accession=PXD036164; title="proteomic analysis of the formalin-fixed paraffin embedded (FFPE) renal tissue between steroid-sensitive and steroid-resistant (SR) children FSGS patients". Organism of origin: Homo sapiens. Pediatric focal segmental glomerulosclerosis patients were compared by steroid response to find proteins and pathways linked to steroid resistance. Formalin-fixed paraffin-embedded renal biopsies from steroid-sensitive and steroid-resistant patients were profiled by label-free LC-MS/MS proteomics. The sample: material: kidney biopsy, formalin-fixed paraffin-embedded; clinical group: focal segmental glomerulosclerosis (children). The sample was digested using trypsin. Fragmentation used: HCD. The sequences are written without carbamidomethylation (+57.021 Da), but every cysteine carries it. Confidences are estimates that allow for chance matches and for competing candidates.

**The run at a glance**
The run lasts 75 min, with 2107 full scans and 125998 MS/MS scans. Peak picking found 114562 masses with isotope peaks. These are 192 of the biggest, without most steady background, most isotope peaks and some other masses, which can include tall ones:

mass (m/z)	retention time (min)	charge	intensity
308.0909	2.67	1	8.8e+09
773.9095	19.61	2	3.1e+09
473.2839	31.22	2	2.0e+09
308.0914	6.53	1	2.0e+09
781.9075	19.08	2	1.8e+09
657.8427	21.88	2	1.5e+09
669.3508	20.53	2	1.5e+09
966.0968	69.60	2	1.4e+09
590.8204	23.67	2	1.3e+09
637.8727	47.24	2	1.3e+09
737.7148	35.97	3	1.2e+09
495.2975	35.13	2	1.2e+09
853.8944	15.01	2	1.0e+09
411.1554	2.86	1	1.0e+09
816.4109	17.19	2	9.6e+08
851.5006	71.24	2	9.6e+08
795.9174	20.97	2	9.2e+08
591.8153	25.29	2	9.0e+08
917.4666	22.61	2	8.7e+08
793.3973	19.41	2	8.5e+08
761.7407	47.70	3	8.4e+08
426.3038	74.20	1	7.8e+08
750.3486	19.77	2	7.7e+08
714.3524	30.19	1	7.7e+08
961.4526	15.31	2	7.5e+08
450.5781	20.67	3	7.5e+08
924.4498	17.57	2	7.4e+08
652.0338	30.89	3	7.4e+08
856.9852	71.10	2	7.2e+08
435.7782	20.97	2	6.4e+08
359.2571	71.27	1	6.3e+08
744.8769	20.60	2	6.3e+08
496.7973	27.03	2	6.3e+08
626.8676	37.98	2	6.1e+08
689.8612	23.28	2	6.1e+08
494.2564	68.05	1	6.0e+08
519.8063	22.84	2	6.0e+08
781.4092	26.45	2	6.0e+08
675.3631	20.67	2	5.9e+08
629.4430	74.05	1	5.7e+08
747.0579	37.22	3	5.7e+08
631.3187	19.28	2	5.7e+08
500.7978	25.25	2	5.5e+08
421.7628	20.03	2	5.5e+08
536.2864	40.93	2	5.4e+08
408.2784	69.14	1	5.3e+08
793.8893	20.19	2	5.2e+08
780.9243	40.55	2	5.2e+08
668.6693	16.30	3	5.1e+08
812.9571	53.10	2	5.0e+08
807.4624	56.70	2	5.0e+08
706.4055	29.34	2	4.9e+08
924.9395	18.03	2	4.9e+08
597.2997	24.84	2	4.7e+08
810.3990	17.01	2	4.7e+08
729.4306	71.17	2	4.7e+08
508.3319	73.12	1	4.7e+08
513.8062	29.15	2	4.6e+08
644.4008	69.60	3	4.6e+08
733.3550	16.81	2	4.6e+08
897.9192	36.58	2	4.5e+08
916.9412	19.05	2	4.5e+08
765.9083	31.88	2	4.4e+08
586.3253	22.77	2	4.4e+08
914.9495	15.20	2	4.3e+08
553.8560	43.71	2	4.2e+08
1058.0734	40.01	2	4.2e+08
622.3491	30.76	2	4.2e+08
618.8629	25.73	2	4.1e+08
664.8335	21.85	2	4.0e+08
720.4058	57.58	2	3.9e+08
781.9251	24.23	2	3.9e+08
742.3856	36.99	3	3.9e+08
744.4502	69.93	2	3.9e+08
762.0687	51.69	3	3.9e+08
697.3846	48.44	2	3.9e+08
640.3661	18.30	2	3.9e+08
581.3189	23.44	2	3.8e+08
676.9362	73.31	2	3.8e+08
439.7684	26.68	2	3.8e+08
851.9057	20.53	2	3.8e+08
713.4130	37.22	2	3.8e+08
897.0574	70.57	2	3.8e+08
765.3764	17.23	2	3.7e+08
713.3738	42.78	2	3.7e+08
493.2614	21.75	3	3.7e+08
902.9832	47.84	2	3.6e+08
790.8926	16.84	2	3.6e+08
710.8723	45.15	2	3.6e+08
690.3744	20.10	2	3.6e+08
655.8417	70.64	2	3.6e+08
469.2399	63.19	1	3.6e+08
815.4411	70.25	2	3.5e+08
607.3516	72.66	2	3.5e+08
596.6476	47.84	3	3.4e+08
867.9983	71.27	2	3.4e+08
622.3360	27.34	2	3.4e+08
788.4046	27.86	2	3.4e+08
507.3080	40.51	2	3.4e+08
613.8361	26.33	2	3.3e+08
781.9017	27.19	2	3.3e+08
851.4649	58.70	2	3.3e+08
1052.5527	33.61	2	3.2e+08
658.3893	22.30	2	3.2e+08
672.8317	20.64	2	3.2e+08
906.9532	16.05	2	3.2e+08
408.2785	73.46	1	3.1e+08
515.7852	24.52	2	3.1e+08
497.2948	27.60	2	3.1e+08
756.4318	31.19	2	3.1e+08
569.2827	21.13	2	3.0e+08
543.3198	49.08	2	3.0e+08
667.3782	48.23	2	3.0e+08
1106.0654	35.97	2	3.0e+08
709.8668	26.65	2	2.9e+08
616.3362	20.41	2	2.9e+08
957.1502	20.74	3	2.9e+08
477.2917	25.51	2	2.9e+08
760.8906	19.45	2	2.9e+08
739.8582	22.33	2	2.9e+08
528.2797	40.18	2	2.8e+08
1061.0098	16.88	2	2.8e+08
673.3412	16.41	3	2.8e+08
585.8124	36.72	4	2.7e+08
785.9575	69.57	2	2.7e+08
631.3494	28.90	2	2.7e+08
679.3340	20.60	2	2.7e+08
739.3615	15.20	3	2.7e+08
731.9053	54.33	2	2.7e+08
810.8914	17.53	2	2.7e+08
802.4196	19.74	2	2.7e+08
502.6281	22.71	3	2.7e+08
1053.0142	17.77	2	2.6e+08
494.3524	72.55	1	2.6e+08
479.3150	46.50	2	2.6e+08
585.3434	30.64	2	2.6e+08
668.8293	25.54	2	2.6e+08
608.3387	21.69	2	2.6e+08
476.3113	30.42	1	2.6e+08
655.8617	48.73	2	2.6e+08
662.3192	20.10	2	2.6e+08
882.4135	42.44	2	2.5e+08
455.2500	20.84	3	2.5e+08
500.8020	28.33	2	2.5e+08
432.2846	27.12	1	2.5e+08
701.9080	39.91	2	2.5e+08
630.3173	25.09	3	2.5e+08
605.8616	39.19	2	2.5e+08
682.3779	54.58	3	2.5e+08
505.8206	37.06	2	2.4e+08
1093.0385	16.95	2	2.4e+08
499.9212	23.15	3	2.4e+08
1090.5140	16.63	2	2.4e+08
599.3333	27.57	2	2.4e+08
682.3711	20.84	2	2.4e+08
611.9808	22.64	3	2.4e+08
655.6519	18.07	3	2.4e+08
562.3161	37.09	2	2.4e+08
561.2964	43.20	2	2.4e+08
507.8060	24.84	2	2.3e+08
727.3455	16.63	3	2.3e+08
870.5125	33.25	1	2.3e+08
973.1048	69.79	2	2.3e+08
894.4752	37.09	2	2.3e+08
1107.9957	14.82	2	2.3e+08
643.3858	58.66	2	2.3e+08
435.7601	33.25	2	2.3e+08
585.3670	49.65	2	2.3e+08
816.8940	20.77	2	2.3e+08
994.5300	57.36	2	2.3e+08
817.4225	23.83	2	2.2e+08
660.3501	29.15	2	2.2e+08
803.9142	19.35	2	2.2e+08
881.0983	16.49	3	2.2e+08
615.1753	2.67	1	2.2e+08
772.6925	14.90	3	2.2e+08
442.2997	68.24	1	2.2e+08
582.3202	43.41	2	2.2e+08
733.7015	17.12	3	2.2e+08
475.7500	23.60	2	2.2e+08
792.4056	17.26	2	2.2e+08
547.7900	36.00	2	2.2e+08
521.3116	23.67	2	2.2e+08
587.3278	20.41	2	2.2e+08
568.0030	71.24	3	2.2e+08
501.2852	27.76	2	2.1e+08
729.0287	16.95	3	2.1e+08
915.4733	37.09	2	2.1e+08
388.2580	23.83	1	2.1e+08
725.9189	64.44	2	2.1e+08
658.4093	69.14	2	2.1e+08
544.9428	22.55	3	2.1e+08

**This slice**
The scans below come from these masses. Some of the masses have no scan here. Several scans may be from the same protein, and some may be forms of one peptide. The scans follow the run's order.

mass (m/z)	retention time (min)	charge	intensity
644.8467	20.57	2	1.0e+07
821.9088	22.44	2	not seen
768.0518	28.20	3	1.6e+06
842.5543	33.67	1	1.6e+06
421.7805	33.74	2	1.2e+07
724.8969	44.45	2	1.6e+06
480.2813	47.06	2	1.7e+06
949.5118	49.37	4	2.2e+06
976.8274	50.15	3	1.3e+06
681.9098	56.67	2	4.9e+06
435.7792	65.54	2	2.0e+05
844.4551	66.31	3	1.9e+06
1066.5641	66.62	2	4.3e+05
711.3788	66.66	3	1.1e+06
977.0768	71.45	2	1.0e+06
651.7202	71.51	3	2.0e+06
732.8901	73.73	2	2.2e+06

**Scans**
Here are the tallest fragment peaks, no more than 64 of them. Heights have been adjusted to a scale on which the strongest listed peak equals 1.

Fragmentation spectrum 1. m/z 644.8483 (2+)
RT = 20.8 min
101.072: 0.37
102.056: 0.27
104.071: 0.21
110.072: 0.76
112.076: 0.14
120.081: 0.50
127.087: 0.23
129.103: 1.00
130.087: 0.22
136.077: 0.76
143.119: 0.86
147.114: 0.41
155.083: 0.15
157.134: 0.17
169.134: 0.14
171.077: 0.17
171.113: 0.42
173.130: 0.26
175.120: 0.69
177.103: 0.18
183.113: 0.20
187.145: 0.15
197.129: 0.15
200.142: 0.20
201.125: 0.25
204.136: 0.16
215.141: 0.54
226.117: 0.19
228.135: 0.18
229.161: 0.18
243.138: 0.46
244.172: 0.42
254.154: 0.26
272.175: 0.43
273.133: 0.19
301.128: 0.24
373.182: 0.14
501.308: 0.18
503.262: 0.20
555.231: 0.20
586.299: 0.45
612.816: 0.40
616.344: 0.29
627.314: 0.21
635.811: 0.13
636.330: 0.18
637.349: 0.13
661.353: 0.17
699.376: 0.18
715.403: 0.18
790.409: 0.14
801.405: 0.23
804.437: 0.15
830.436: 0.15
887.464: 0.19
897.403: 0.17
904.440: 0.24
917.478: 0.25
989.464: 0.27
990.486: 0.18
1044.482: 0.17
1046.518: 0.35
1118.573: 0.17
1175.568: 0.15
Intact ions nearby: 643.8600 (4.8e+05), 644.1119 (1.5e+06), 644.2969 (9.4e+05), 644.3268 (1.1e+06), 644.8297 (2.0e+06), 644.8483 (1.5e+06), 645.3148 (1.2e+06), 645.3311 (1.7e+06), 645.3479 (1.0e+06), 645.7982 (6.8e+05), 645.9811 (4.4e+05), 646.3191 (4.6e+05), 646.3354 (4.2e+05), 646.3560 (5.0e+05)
Sequences that fit:
  LSALNESLAQDK: fairly confident
From: Rootletin (CROCC, Q5TZA2) (or a close relative)
Interpreted peaks:
- 101.072: imm. Q
- 102.056: imm. E
- 129.103: y1-H2O
- 130.087: y1-NH3
- 147.114: y1
- 173.130: a2
- 183.113: b2-H2O
- 201.125: b2
- 254.154: b3-H2O
- 636.330: p-NH3++
- 661.353: y6
- 790.409: y7
- 904.440: y8
- 1175.568: y11

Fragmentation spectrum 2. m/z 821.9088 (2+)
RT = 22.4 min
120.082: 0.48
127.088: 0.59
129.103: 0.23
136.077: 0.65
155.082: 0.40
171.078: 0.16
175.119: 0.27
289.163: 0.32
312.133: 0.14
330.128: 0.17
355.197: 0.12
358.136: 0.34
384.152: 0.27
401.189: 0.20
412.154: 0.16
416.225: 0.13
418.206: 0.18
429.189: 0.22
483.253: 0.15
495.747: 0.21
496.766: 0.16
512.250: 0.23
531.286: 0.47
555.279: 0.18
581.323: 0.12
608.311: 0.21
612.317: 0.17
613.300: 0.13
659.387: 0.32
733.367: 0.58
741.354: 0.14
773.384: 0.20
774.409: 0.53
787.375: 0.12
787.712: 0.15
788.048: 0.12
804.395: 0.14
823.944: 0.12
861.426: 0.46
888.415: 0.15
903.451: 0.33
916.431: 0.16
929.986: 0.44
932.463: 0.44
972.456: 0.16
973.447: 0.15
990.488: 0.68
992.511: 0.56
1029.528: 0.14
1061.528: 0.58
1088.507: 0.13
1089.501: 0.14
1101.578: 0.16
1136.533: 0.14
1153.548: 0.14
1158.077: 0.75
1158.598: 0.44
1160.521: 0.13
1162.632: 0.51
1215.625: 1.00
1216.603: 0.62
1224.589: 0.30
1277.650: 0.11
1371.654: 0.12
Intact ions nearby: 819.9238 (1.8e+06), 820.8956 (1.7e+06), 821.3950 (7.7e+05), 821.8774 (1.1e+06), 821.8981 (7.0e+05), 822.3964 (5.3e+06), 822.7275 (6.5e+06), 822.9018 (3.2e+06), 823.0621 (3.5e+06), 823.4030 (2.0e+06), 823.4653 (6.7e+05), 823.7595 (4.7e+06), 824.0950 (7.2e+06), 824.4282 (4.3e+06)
Sequences that fit: none found

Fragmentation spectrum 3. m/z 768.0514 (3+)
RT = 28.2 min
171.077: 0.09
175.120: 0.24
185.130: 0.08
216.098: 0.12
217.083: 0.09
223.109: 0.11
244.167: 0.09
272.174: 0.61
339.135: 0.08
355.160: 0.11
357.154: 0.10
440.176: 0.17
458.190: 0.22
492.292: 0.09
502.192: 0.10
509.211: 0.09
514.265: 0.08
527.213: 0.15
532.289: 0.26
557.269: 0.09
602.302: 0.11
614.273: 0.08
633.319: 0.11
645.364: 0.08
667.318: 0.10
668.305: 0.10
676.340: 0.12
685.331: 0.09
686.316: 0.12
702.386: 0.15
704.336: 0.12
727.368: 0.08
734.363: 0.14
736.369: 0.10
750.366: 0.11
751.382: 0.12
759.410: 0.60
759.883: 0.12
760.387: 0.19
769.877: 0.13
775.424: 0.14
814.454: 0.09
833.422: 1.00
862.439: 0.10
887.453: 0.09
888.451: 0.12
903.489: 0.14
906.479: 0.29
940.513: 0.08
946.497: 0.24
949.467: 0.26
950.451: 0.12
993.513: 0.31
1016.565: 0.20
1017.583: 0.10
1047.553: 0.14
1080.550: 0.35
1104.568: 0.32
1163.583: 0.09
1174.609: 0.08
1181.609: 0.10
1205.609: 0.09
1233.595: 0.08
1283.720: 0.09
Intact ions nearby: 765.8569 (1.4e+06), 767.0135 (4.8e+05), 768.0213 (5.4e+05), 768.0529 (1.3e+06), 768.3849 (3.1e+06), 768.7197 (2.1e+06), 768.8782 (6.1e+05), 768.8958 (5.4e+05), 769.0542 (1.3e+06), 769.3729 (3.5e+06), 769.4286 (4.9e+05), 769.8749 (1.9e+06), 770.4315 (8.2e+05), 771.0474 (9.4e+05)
Sequences that fit:
  ALENELEAAQGNLSQTTQEQK: fairly confident
From: Cingulin-like protein 1 (CGNL1, Q0VF96)
Interpreted peaks:
- 185.130: b2
- 514.265: y4-H2O
- 633.319: y5
- 734.363: y6
- 862.439: y7
- 949.467: y8
- 1233.595: y11

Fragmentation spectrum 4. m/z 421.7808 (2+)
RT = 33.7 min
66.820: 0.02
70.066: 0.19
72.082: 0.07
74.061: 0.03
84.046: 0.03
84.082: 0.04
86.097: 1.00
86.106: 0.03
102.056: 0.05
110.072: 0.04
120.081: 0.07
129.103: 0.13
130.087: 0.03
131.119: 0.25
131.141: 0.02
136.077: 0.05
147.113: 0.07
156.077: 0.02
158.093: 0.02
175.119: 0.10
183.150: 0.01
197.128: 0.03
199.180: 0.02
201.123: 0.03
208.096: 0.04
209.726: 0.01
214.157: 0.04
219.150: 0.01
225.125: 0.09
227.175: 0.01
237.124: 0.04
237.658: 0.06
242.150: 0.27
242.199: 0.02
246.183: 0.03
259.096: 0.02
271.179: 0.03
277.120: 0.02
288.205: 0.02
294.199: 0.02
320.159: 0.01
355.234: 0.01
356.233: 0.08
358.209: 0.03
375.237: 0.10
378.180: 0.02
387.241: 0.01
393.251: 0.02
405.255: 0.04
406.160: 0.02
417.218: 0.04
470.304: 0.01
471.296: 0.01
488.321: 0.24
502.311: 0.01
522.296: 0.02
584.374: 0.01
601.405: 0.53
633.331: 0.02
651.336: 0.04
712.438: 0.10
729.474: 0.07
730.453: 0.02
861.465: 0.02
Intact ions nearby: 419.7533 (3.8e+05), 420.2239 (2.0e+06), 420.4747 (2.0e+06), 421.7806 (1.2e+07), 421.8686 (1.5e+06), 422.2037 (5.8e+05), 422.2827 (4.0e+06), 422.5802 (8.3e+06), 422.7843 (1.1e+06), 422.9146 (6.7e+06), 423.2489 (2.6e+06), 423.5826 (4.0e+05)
Sequences that fit:
  LQILSLR: confident
From: Ras suppressor protein 1 (RSU1, Q15404)
Interpreted peaks:
- 84.046: imm. Q-NH3
- 86.097: imm. L/I
- 158.093: y1-NH3
- 175.119: y1
- 199.180: int. IL-CO
- 201.123: int. LS
- 214.157: a2
- 225.125: b2-NH3
- 227.175: int. IL
- 242.150: b2
- 271.179: y2-NH3
- 288.205: y2
- 355.234: b3
- 356.233: y6-H2O++
- 358.209: y3-NH3
- 375.237: y3
- 470.304: y4-H2O
- 471.296: y4-NH3
- 488.321: y4
- 584.374: y5-NH3
- 601.405: y5
- 712.438: y6-NH3
- 729.474: y6
Probably mixed in: LKYPLEEFVK [z=3] - y1 147.113, y2 246.183, y3 393.251, b3 405.255, y4 522.296, y5 651.336

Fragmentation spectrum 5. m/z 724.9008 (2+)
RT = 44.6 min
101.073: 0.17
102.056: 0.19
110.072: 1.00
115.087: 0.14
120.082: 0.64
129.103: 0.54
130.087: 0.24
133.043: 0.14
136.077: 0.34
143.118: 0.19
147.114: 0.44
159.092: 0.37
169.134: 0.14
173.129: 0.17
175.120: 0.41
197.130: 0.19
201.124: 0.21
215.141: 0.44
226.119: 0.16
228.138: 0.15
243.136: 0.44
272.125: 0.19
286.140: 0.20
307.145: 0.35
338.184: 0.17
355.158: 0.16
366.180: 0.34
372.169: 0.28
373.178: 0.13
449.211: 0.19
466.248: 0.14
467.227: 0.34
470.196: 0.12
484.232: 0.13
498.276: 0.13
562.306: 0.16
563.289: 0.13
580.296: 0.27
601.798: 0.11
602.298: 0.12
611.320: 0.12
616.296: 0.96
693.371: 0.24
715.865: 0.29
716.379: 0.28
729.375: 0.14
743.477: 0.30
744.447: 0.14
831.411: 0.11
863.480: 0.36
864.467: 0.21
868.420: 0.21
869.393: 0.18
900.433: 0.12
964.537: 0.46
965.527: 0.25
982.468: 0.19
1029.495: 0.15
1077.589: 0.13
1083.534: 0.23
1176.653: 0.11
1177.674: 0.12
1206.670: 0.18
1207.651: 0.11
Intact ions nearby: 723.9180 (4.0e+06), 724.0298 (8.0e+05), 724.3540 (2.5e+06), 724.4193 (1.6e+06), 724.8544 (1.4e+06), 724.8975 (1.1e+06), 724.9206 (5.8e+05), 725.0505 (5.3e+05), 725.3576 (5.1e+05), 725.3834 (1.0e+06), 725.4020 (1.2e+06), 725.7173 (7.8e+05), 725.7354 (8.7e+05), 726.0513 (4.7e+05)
Sequences that fit:
  IEELTGLLNQYR: confident
From: Liprin-beta-2 (PPFIBP2, Q8ND30)
Interpreted peaks:
- 101.073: imm. Q
- 102.056: imm. E
- 136.077: imm. Y
- 175.120: y1
- 215.141: a2
- 243.136: b2
- 338.184: y2
- 372.169: b3
- 449.211: y3-NH3
- 466.248: y3
- 580.296: y4
- 693.371: y5
- 716.379: p-NH3++
- 863.480: y7
- 964.537: y8
- 965.527: b9-H2O
- 1077.589: y9
- 1206.670: y10

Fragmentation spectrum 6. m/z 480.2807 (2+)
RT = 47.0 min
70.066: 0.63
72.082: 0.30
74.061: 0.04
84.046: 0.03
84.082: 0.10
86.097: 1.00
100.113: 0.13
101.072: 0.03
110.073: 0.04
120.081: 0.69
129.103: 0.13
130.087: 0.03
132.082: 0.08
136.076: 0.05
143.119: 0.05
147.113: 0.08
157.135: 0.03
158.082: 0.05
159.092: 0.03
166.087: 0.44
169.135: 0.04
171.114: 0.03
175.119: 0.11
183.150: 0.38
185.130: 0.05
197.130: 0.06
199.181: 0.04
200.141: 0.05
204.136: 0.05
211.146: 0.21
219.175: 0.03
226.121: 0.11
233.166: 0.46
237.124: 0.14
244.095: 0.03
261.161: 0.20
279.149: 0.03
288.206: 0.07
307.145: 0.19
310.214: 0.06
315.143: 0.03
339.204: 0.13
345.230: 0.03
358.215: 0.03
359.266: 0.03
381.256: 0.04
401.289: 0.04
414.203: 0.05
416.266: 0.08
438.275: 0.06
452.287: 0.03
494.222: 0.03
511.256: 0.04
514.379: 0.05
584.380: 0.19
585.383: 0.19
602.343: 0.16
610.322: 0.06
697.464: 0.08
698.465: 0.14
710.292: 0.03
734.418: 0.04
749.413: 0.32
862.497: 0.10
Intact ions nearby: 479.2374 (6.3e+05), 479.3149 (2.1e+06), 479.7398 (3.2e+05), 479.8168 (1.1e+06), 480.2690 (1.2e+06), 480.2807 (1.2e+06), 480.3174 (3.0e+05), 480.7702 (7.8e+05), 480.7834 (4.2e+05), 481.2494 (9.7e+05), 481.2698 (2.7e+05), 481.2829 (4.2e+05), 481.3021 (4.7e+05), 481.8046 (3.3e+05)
Sequences that fit:
  PLFWAGLR: confident
From: Protoporphyrinogen oxidase (PPOX, P50336)
Interpreted peaks:
- 70.066: imm. P
- 86.097: imm. L/I
- 120.081: imm. F
- 143.119: int. GL-CO
- 159.092: imm. W
- 171.114: int. GL
- 175.119: y1
- 183.150: a2
- 211.146: b2
- 233.166: int. LF-CO
- 261.161: int. LF
- 288.206: y2
- 345.230: y3
- 358.215: b3
- 416.266: y4
- 602.343: y5
- 749.413: y6
- 862.497: y7

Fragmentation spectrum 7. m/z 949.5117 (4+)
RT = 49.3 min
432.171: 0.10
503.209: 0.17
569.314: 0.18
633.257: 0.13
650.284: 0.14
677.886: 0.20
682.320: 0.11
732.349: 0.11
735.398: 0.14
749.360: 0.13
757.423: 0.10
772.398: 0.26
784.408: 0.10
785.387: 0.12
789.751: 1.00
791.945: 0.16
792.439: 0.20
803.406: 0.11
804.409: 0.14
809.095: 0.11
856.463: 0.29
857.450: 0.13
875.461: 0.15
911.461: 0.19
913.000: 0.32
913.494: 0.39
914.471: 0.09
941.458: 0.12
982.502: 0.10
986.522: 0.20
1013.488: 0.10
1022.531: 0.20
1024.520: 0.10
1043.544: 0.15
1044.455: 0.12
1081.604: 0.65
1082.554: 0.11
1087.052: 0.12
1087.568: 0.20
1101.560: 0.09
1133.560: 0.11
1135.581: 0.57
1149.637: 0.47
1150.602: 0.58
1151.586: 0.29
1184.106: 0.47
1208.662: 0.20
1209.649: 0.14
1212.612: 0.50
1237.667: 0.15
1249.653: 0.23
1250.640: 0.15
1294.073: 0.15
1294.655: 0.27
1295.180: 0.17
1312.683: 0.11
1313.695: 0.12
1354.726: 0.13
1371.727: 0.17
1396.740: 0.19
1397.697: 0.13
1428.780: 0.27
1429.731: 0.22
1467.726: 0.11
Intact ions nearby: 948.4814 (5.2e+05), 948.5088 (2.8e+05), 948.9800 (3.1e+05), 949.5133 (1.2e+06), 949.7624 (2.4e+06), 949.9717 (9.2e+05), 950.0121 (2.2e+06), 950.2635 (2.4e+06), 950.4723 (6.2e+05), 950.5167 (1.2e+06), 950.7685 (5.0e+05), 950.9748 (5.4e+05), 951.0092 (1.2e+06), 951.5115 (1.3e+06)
Sequences that fit:
  LITKPQNLNDAYGPPSNFLEID[+14.0157]VSNPQTVGVGR[+14.0157]GR: doubtful
  LITKPQNLNDAYGPPSNFLEIDVSNPQTVGVGR[+14.0157]GR[+14.0157]: doubtful
Same sequence; the site is what is uncertain.
From: Sorting nexin-3 (SNX3, O60493), if the peptide is right
Interpreted peaks, taking the likeliest candidate:
- 569.314: b10++
- 735.398: y14++
- 789.751: y22+++
- 791.945: y15++
- 803.406: b15-NH3++
- 856.463: y16++
- 913.000: y17++
- 913.494: y17++ M+1
- 986.522: y18++
- 1043.544: y19++
- 1087.052: y20++
- 1135.581: y21++
- 1184.106: y22++
- 1208.662: b11
- 1212.612: y23++
- 1312.683: b24-NH3++
- 1354.726: b12-NH3
- 1371.727: b12

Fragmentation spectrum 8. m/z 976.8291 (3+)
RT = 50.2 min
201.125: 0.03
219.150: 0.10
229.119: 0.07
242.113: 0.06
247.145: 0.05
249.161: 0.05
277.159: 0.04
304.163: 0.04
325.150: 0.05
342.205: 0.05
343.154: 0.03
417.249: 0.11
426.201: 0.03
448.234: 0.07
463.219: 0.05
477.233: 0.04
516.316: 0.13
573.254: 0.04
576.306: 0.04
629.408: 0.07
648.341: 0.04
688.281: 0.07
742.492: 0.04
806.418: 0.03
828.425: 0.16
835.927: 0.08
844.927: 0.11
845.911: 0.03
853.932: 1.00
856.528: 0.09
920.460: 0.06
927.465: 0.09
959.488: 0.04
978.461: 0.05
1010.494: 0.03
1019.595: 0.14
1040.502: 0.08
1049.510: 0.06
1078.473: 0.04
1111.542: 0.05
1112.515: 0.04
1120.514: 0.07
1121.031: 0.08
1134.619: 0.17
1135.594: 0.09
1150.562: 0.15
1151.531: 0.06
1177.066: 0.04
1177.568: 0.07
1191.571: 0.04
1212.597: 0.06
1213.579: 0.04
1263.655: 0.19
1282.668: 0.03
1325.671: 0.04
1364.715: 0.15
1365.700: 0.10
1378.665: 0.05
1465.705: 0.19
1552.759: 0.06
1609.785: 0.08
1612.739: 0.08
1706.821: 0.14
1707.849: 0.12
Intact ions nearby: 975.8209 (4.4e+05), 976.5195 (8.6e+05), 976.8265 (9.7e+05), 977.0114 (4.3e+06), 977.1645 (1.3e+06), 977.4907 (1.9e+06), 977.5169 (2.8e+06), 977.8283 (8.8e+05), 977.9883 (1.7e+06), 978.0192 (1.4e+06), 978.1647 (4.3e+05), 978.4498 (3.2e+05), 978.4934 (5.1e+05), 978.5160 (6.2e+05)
Sequences that fit:
  IYAEVLGYGLSGDAGHITAPDPEGEGALR: fairly confident
From: 3-oxoacyl-[acyl-carrier-protein] synthase, mitochondrial (OXSM, Q9NWU1)
Interpreted peaks:
- 249.161: a2
- 277.159: b2
- 463.219: y9-H2O++
- 477.233: b4
- 576.306: b5
- 828.425: y8
- 1010.494: y21++
- 1040.502: y10
- 1111.542: y11
- 1177.066: y24++
- 1177.568: y24++ M+1
- 1212.597: y12
- 1325.671: y13
Probably mixed in: EVIFSDITENSATVSWR [z=2] - b2 229.119, b3 342.205, y3 448.234, y7 806.418, y8 920.460, y9 1049.510, y12 1378.665, y13 1465.705

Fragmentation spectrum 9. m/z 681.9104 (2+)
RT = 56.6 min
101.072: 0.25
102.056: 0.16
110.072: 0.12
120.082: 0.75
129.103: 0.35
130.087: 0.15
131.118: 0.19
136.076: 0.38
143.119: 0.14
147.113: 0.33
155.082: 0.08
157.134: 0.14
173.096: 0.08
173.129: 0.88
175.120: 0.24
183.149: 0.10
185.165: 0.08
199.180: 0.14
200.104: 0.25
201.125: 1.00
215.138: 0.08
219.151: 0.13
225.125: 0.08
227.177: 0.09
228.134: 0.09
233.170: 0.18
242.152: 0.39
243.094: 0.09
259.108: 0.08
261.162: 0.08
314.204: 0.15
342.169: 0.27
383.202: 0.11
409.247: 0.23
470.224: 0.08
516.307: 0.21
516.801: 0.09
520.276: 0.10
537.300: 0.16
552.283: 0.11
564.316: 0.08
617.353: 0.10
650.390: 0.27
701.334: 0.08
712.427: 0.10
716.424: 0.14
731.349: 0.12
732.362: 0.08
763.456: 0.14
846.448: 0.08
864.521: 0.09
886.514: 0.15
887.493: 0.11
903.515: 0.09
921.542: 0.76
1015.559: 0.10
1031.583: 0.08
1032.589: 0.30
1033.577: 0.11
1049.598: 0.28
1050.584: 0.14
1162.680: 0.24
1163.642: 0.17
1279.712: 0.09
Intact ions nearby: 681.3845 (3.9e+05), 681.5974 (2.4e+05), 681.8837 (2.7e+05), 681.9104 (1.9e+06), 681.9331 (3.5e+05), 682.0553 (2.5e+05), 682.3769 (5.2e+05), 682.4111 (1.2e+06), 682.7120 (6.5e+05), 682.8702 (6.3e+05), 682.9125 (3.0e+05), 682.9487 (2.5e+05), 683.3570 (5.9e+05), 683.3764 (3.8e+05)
Sequences that fit:
  SLLQGTILQYVK: confident
From: Cytoplasmic FMR1-interacting protein 1 (CYFIP1, Q7L576) (or a close relative)
Interpreted peaks:
- 101.072: imm. Q
- 129.103: y1-H2O
- 130.087: y1-NH3
- 136.076: imm. Y
- 147.113: y1
- 173.129: a2
- 199.180: int. LL-CO
- 201.125: b2
- 215.138: int. TI
- 227.177: int. LL
- 242.152: int. LQ
- 314.204: b3
- 409.247: y3
- 516.307: y9-H2O++
- 520.276: y4-NH3
- 537.300: y4
- 650.390: y5
- 763.456: y6
- 864.521: y7
- 903.515: y8-H2O
- 921.542: y8
- 1031.583: y9-H2O
- 1032.589: y9-NH3
- 1049.598: y9
- 1162.680: y10

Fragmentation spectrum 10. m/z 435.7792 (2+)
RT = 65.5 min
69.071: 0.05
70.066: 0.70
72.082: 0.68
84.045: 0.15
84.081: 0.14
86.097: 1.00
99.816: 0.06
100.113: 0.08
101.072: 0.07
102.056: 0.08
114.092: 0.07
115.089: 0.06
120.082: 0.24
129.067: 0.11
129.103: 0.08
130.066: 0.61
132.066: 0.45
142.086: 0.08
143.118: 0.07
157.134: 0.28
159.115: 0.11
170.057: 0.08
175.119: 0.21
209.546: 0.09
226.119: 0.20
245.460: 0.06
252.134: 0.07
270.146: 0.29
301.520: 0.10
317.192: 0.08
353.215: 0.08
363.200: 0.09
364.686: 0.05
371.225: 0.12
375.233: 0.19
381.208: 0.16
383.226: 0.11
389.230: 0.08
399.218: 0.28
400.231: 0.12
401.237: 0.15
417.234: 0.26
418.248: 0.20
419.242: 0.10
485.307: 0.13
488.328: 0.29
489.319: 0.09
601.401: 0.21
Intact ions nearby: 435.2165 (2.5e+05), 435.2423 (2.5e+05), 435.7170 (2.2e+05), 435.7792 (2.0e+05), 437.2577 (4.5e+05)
Compared with scan 4, this peptide measures about 28.00 Da heavier. Recurring here: that scan's y1, y3 and y5. Moved by the same mass: scan 4's b2 to 270.146, b3 to 383.226.
Sequences that fit:
  [+27.9949]-LQILSLR: fairly confident
From: Ras suppressor protein 1 (RSU1, Q15404)
Interpreted peaks:
- 84.045: imm. Q-NH3
- 86.097: imm. L/I
- 101.072: imm. Q
- 114.092: a1
- 142.086: b1
- 175.119: y1
- 252.134: b2-H2O
- 270.146: b2
- 375.233: y3
- 383.226: b3
- 601.401: y5

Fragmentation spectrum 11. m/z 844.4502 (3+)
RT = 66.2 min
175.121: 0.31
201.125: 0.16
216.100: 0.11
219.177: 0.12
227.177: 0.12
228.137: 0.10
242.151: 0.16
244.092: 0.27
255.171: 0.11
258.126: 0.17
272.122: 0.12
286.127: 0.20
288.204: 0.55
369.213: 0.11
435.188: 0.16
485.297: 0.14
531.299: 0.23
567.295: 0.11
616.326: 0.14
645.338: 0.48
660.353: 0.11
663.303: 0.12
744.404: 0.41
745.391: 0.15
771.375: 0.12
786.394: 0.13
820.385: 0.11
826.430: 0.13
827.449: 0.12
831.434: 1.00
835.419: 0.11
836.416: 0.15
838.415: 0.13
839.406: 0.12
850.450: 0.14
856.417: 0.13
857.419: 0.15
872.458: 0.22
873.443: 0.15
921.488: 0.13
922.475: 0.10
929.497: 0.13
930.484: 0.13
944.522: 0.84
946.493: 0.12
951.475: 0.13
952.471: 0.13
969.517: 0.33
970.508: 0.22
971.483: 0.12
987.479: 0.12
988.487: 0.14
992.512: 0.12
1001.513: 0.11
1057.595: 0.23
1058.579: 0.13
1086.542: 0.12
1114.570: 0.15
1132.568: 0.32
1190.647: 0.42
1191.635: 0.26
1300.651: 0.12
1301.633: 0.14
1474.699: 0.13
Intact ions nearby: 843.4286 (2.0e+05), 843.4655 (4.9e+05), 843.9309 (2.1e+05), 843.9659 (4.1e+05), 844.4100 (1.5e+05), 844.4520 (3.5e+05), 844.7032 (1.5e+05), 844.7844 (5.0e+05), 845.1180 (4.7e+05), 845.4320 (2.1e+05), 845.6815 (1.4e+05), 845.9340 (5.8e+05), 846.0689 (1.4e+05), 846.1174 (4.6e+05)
Sequences that fit:
  GLAADQTQALYVGDAILSVNGADLR: confident
From: Beta-1-syntrophin (SNTB1, Q13884)
Interpreted peaks:
- 175.121: y1
- 201.125: int. LS
- 216.100: int. DQ-CO
- 227.177: int. IL
- 242.151: b3
- 244.092: int. DQ
- 288.204: y2
- 435.188: int. YVGD
- 531.299: y5
- 645.338: y6
- 744.404: y7
- 831.434: y8
- 838.415: b9-H2O
- 856.417: b9
- 929.497: y18-NH3++
- 944.522: y9
- 951.475: b10-H2O
- 952.471: b10-NH3
- 969.517: b10
- 1057.595: y10
- 1114.570: b11-H2O
- 1132.568: b11
- 1474.699: b15

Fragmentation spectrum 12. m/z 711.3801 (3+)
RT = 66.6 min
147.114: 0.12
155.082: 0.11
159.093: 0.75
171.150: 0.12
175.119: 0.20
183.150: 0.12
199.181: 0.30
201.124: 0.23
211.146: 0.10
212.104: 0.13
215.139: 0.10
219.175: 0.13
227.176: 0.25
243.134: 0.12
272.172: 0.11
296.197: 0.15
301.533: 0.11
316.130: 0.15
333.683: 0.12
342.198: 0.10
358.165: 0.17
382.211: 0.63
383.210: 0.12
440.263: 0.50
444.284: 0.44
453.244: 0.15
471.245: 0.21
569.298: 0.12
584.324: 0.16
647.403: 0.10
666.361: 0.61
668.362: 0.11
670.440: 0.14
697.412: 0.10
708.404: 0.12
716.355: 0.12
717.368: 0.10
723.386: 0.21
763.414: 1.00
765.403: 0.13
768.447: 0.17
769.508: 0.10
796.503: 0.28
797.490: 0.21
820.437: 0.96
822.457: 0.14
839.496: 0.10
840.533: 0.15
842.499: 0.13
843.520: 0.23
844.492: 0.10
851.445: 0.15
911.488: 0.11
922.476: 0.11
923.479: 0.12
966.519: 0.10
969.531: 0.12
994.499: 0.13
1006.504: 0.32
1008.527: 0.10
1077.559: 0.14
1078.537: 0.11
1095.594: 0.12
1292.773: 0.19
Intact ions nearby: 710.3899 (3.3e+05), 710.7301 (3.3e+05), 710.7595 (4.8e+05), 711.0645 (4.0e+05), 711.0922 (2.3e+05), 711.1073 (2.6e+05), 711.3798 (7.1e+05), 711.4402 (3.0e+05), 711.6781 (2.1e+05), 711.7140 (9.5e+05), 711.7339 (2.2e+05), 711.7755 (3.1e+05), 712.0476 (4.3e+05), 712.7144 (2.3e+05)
Sequences that fit:
  LLDELLAESAAWGPPEPAPR: confident
From: Cystin-1 (CYS1, Q717R9)
Interpreted peaks:
- 155.082: int. GP
- 159.093: imm. W
- 175.119: y1
- 199.181: a2
- 215.139: int. EL-CO
- 227.176: b2
- 243.134: int. EL
- 272.172: y2
- 333.683: y6++
- 342.198: b3
- 358.165: int. LDE
- 382.211: y7++
- 440.263: y4
- 471.245: b4
- 569.298: y5
- 584.324: b5
- 666.361: y6
- 697.412: b6
- 763.414: y7
- 768.447: b7
- 820.437: y8
- 966.519: b9-H2O
- 1006.504: y9
- 1077.559: y10

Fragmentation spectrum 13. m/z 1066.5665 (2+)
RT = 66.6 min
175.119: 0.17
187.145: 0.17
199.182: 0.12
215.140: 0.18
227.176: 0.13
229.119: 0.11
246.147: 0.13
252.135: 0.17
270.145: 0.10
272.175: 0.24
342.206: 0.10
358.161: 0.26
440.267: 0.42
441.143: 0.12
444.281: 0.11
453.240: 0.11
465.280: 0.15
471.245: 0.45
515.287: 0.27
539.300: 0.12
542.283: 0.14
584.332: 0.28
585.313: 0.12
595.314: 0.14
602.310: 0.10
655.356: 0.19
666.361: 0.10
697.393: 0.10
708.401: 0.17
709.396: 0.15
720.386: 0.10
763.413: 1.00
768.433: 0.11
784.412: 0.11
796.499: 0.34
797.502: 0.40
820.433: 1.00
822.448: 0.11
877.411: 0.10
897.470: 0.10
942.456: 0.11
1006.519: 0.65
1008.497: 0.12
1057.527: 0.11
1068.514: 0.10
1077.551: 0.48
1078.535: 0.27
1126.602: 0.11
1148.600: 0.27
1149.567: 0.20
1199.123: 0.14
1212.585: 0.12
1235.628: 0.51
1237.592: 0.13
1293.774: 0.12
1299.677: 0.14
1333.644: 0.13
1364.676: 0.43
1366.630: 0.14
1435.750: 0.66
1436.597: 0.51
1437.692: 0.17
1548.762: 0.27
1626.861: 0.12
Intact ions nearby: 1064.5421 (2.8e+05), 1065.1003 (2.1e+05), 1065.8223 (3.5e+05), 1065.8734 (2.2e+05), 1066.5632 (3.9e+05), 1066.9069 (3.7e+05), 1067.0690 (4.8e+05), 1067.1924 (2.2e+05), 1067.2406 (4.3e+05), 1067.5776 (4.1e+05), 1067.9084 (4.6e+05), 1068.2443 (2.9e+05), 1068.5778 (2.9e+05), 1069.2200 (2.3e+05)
Same neutral mass as scan 12, in a different charge state and at about the same time. The peaks in common include scan 12's y1, y2, y4, y6, y7, y8, y9 and y10.
Sequences that fit:
  LLDELLAESAAWGPPEPAPR: confident
From: Cystin-1 (CYS1, Q717R9)
Interpreted peaks:
- 175.119: y1
- 199.182: a2
- 227.176: b2
- 229.119: int. LD
- 252.135: int. GPP
- 272.175: y2
- 342.206: b3
- 358.161: int. LDE
- 440.267: y4
- 453.240: b4-H2O
- 471.245: b4
- 584.332: b5
- 666.361: y6
- 763.413: y7
- 820.433: y8
- 1006.519: y9
- 1077.551: y10
- 1126.602: b11
- 1148.600: y11
- 1235.628: y12
- 1364.676: y13
- 1548.762: y15

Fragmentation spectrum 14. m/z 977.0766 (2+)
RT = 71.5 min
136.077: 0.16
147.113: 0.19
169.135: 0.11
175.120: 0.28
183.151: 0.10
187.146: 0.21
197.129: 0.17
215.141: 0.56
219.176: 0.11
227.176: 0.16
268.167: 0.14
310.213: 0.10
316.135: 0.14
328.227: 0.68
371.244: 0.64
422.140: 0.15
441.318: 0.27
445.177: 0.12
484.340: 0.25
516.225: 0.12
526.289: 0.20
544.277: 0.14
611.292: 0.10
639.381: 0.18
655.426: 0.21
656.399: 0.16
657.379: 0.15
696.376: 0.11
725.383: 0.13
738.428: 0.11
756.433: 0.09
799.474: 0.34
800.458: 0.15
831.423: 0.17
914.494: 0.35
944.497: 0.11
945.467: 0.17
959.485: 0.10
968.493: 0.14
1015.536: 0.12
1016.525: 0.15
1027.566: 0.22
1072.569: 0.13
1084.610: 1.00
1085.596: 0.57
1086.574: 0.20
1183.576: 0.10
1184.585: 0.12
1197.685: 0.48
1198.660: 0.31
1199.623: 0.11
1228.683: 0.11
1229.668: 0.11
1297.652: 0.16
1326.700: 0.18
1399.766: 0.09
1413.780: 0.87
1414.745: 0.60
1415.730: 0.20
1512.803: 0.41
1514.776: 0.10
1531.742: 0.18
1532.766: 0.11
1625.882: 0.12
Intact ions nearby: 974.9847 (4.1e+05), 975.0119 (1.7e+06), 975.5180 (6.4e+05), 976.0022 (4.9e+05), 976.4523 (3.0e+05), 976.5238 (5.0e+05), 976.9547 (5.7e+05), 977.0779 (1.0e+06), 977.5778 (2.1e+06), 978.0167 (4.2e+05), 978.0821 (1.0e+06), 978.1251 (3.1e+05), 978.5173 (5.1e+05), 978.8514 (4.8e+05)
Sequences that fit:
  TLLLVSELGLDSEVLPVR: confident
From: Protoporphyrinogen oxidase (PPOX, P50336)
Interpreted peaks:
- 175.120: y1
- 187.146: a2
- 197.129: b2-H2O
- 215.141: b2
- 227.176: int. LL
- 310.213: b3-H2O
- 328.227: b3
- 371.244: y3
- 441.318: b4
- 738.428: b7-H2O
- 799.474: y7
- 914.494: y8
- 1027.566: y9
- 1084.610: y10
- 1197.685: y11
- 1326.700: y12
- 1413.780: y13
- 1512.803: y14
- 1625.882: y15

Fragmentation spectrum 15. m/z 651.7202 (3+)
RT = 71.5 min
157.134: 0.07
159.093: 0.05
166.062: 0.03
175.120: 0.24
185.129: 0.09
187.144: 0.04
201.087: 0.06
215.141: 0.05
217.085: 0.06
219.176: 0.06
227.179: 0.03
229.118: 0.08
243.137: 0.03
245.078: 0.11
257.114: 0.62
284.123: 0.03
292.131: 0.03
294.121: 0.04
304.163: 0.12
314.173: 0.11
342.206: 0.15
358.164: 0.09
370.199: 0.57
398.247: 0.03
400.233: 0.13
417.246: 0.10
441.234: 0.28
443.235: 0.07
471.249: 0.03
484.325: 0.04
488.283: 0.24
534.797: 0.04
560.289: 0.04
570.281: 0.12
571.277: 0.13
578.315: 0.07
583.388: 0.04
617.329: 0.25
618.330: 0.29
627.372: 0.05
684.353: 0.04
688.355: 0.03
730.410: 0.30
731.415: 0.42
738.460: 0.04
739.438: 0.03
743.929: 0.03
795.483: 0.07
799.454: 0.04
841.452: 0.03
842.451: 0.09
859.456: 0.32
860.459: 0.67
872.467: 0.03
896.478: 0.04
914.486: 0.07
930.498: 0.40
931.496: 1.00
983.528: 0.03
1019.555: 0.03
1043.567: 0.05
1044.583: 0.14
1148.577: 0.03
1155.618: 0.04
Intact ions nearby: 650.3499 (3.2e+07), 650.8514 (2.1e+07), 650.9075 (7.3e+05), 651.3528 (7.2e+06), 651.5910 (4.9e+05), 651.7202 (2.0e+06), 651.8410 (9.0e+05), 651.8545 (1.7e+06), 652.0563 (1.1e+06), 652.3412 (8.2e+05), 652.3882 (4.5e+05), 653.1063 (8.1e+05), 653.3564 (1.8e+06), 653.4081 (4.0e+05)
The same neutral mass as scan 14, in a different charge state and at about the same time. Shared peaks include that scan's b2, y1 and y8.
Sequences that fit:
  TLLLVSELGLDSEVLPVR: fairly confident
From: Protoporphyrinogen oxidase (PPOX, P50336)
Interpreted peaks:
- 175.120: y1
- 187.144: a2
- 215.141: b2
- 400.233: y7++
- 484.325: y4
- 583.388: y5
- 799.454: y7
- 896.478: y8-H2O
- 914.486: y8

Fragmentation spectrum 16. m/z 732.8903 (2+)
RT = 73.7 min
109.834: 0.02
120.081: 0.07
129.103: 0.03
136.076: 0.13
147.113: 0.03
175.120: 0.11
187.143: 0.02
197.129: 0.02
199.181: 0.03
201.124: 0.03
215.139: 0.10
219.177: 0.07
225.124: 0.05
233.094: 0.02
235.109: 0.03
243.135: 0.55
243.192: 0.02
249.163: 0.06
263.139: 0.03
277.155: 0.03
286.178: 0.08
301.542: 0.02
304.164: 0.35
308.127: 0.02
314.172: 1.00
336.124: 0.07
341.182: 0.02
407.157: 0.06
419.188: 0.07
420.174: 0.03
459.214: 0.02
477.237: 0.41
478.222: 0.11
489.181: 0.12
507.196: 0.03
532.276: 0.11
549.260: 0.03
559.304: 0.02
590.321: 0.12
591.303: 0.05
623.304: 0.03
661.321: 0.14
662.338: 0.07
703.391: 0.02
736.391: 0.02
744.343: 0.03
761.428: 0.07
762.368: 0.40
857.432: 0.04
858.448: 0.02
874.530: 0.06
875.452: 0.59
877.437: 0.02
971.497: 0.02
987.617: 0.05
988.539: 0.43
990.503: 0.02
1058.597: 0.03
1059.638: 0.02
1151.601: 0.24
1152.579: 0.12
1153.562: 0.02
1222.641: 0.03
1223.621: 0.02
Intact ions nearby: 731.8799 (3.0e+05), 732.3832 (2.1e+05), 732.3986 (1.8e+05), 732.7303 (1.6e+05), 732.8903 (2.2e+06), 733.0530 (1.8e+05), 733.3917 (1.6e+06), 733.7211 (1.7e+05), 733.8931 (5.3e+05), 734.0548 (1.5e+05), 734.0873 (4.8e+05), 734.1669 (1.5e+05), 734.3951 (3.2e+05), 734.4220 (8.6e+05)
Sequences that fit:
  [+27.9949]-TLAYIITELDER: fairly confident
From: V-type proton ATPase subunit D (ATP6V1D, Q9Y5K8)
Interpreted peaks:
- 136.076: imm. Y
- 175.120: y1
- 215.139: a2
- 225.124: b2-H2O
- 235.109: int. AY
- 243.135: b2
- 249.163: int. YI-CO
- 277.155: int. YI
- 286.178: a3
- 304.164: y2
- 314.172: b3
- 419.188: y3
- 459.214: int. TELD
- 477.237: b4
- 532.276: y4
- 590.321: b5
- 661.321: y5
- 762.368: y6
- 857.432: y7-H2O
- 875.452: y7
- 988.539: y8
- 1151.601: y9
- 1222.641: y10

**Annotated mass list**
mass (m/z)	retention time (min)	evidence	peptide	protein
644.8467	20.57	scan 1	LSALNESLAQDK	CROCC (or a close relative)
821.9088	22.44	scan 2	unassigned	-
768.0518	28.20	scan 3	ALENELEAAQGNLSQTTQEQK	CGNL1
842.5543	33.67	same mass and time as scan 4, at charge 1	LQILSLR	RSU1
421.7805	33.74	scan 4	LQILSLR	RSU1
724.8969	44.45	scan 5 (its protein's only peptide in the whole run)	IEELTGLLNQYR	PPFIBP2 (rests on one peptide)
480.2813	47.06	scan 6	PLFWAGLR	PPOX
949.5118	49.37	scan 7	LITKPQNLNDAYGPPSNFLEID[+14.0157]VSNPQTVGVGR[+14.0157]GR (only a guess)	SNX3, if the peptide is right
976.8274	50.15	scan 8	IYAEVLGYGLSGDAGHITAPDPEGEGALR	OXSM
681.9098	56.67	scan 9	SLLQGTILQYVK	CYFIP1 (or a close relative)
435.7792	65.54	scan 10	[+27.9949]-LQILSLR	RSU1
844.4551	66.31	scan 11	GLAADQTQALYVGDAILSVNGADLR	SNTB1
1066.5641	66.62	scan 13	LLDELLAESAAWGPPEPAPR	CYS1
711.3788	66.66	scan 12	LLDELLAESAAWGPPEPAPR	CYS1
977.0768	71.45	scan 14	TLLLVSELGLDSEVLPVR	PPOX
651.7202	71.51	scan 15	TLLLVSELGLDSEVLPVR	PPOX
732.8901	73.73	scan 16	[+27.9949]-TLAYIITELDER	ATP6V1D

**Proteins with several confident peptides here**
- Scans 6, 14 and 15: 2 peptides of Protoporphyrinogen oxidase (PPOX, P50336). These scans cover residues 71-88 and 125-132 of its 477 residues.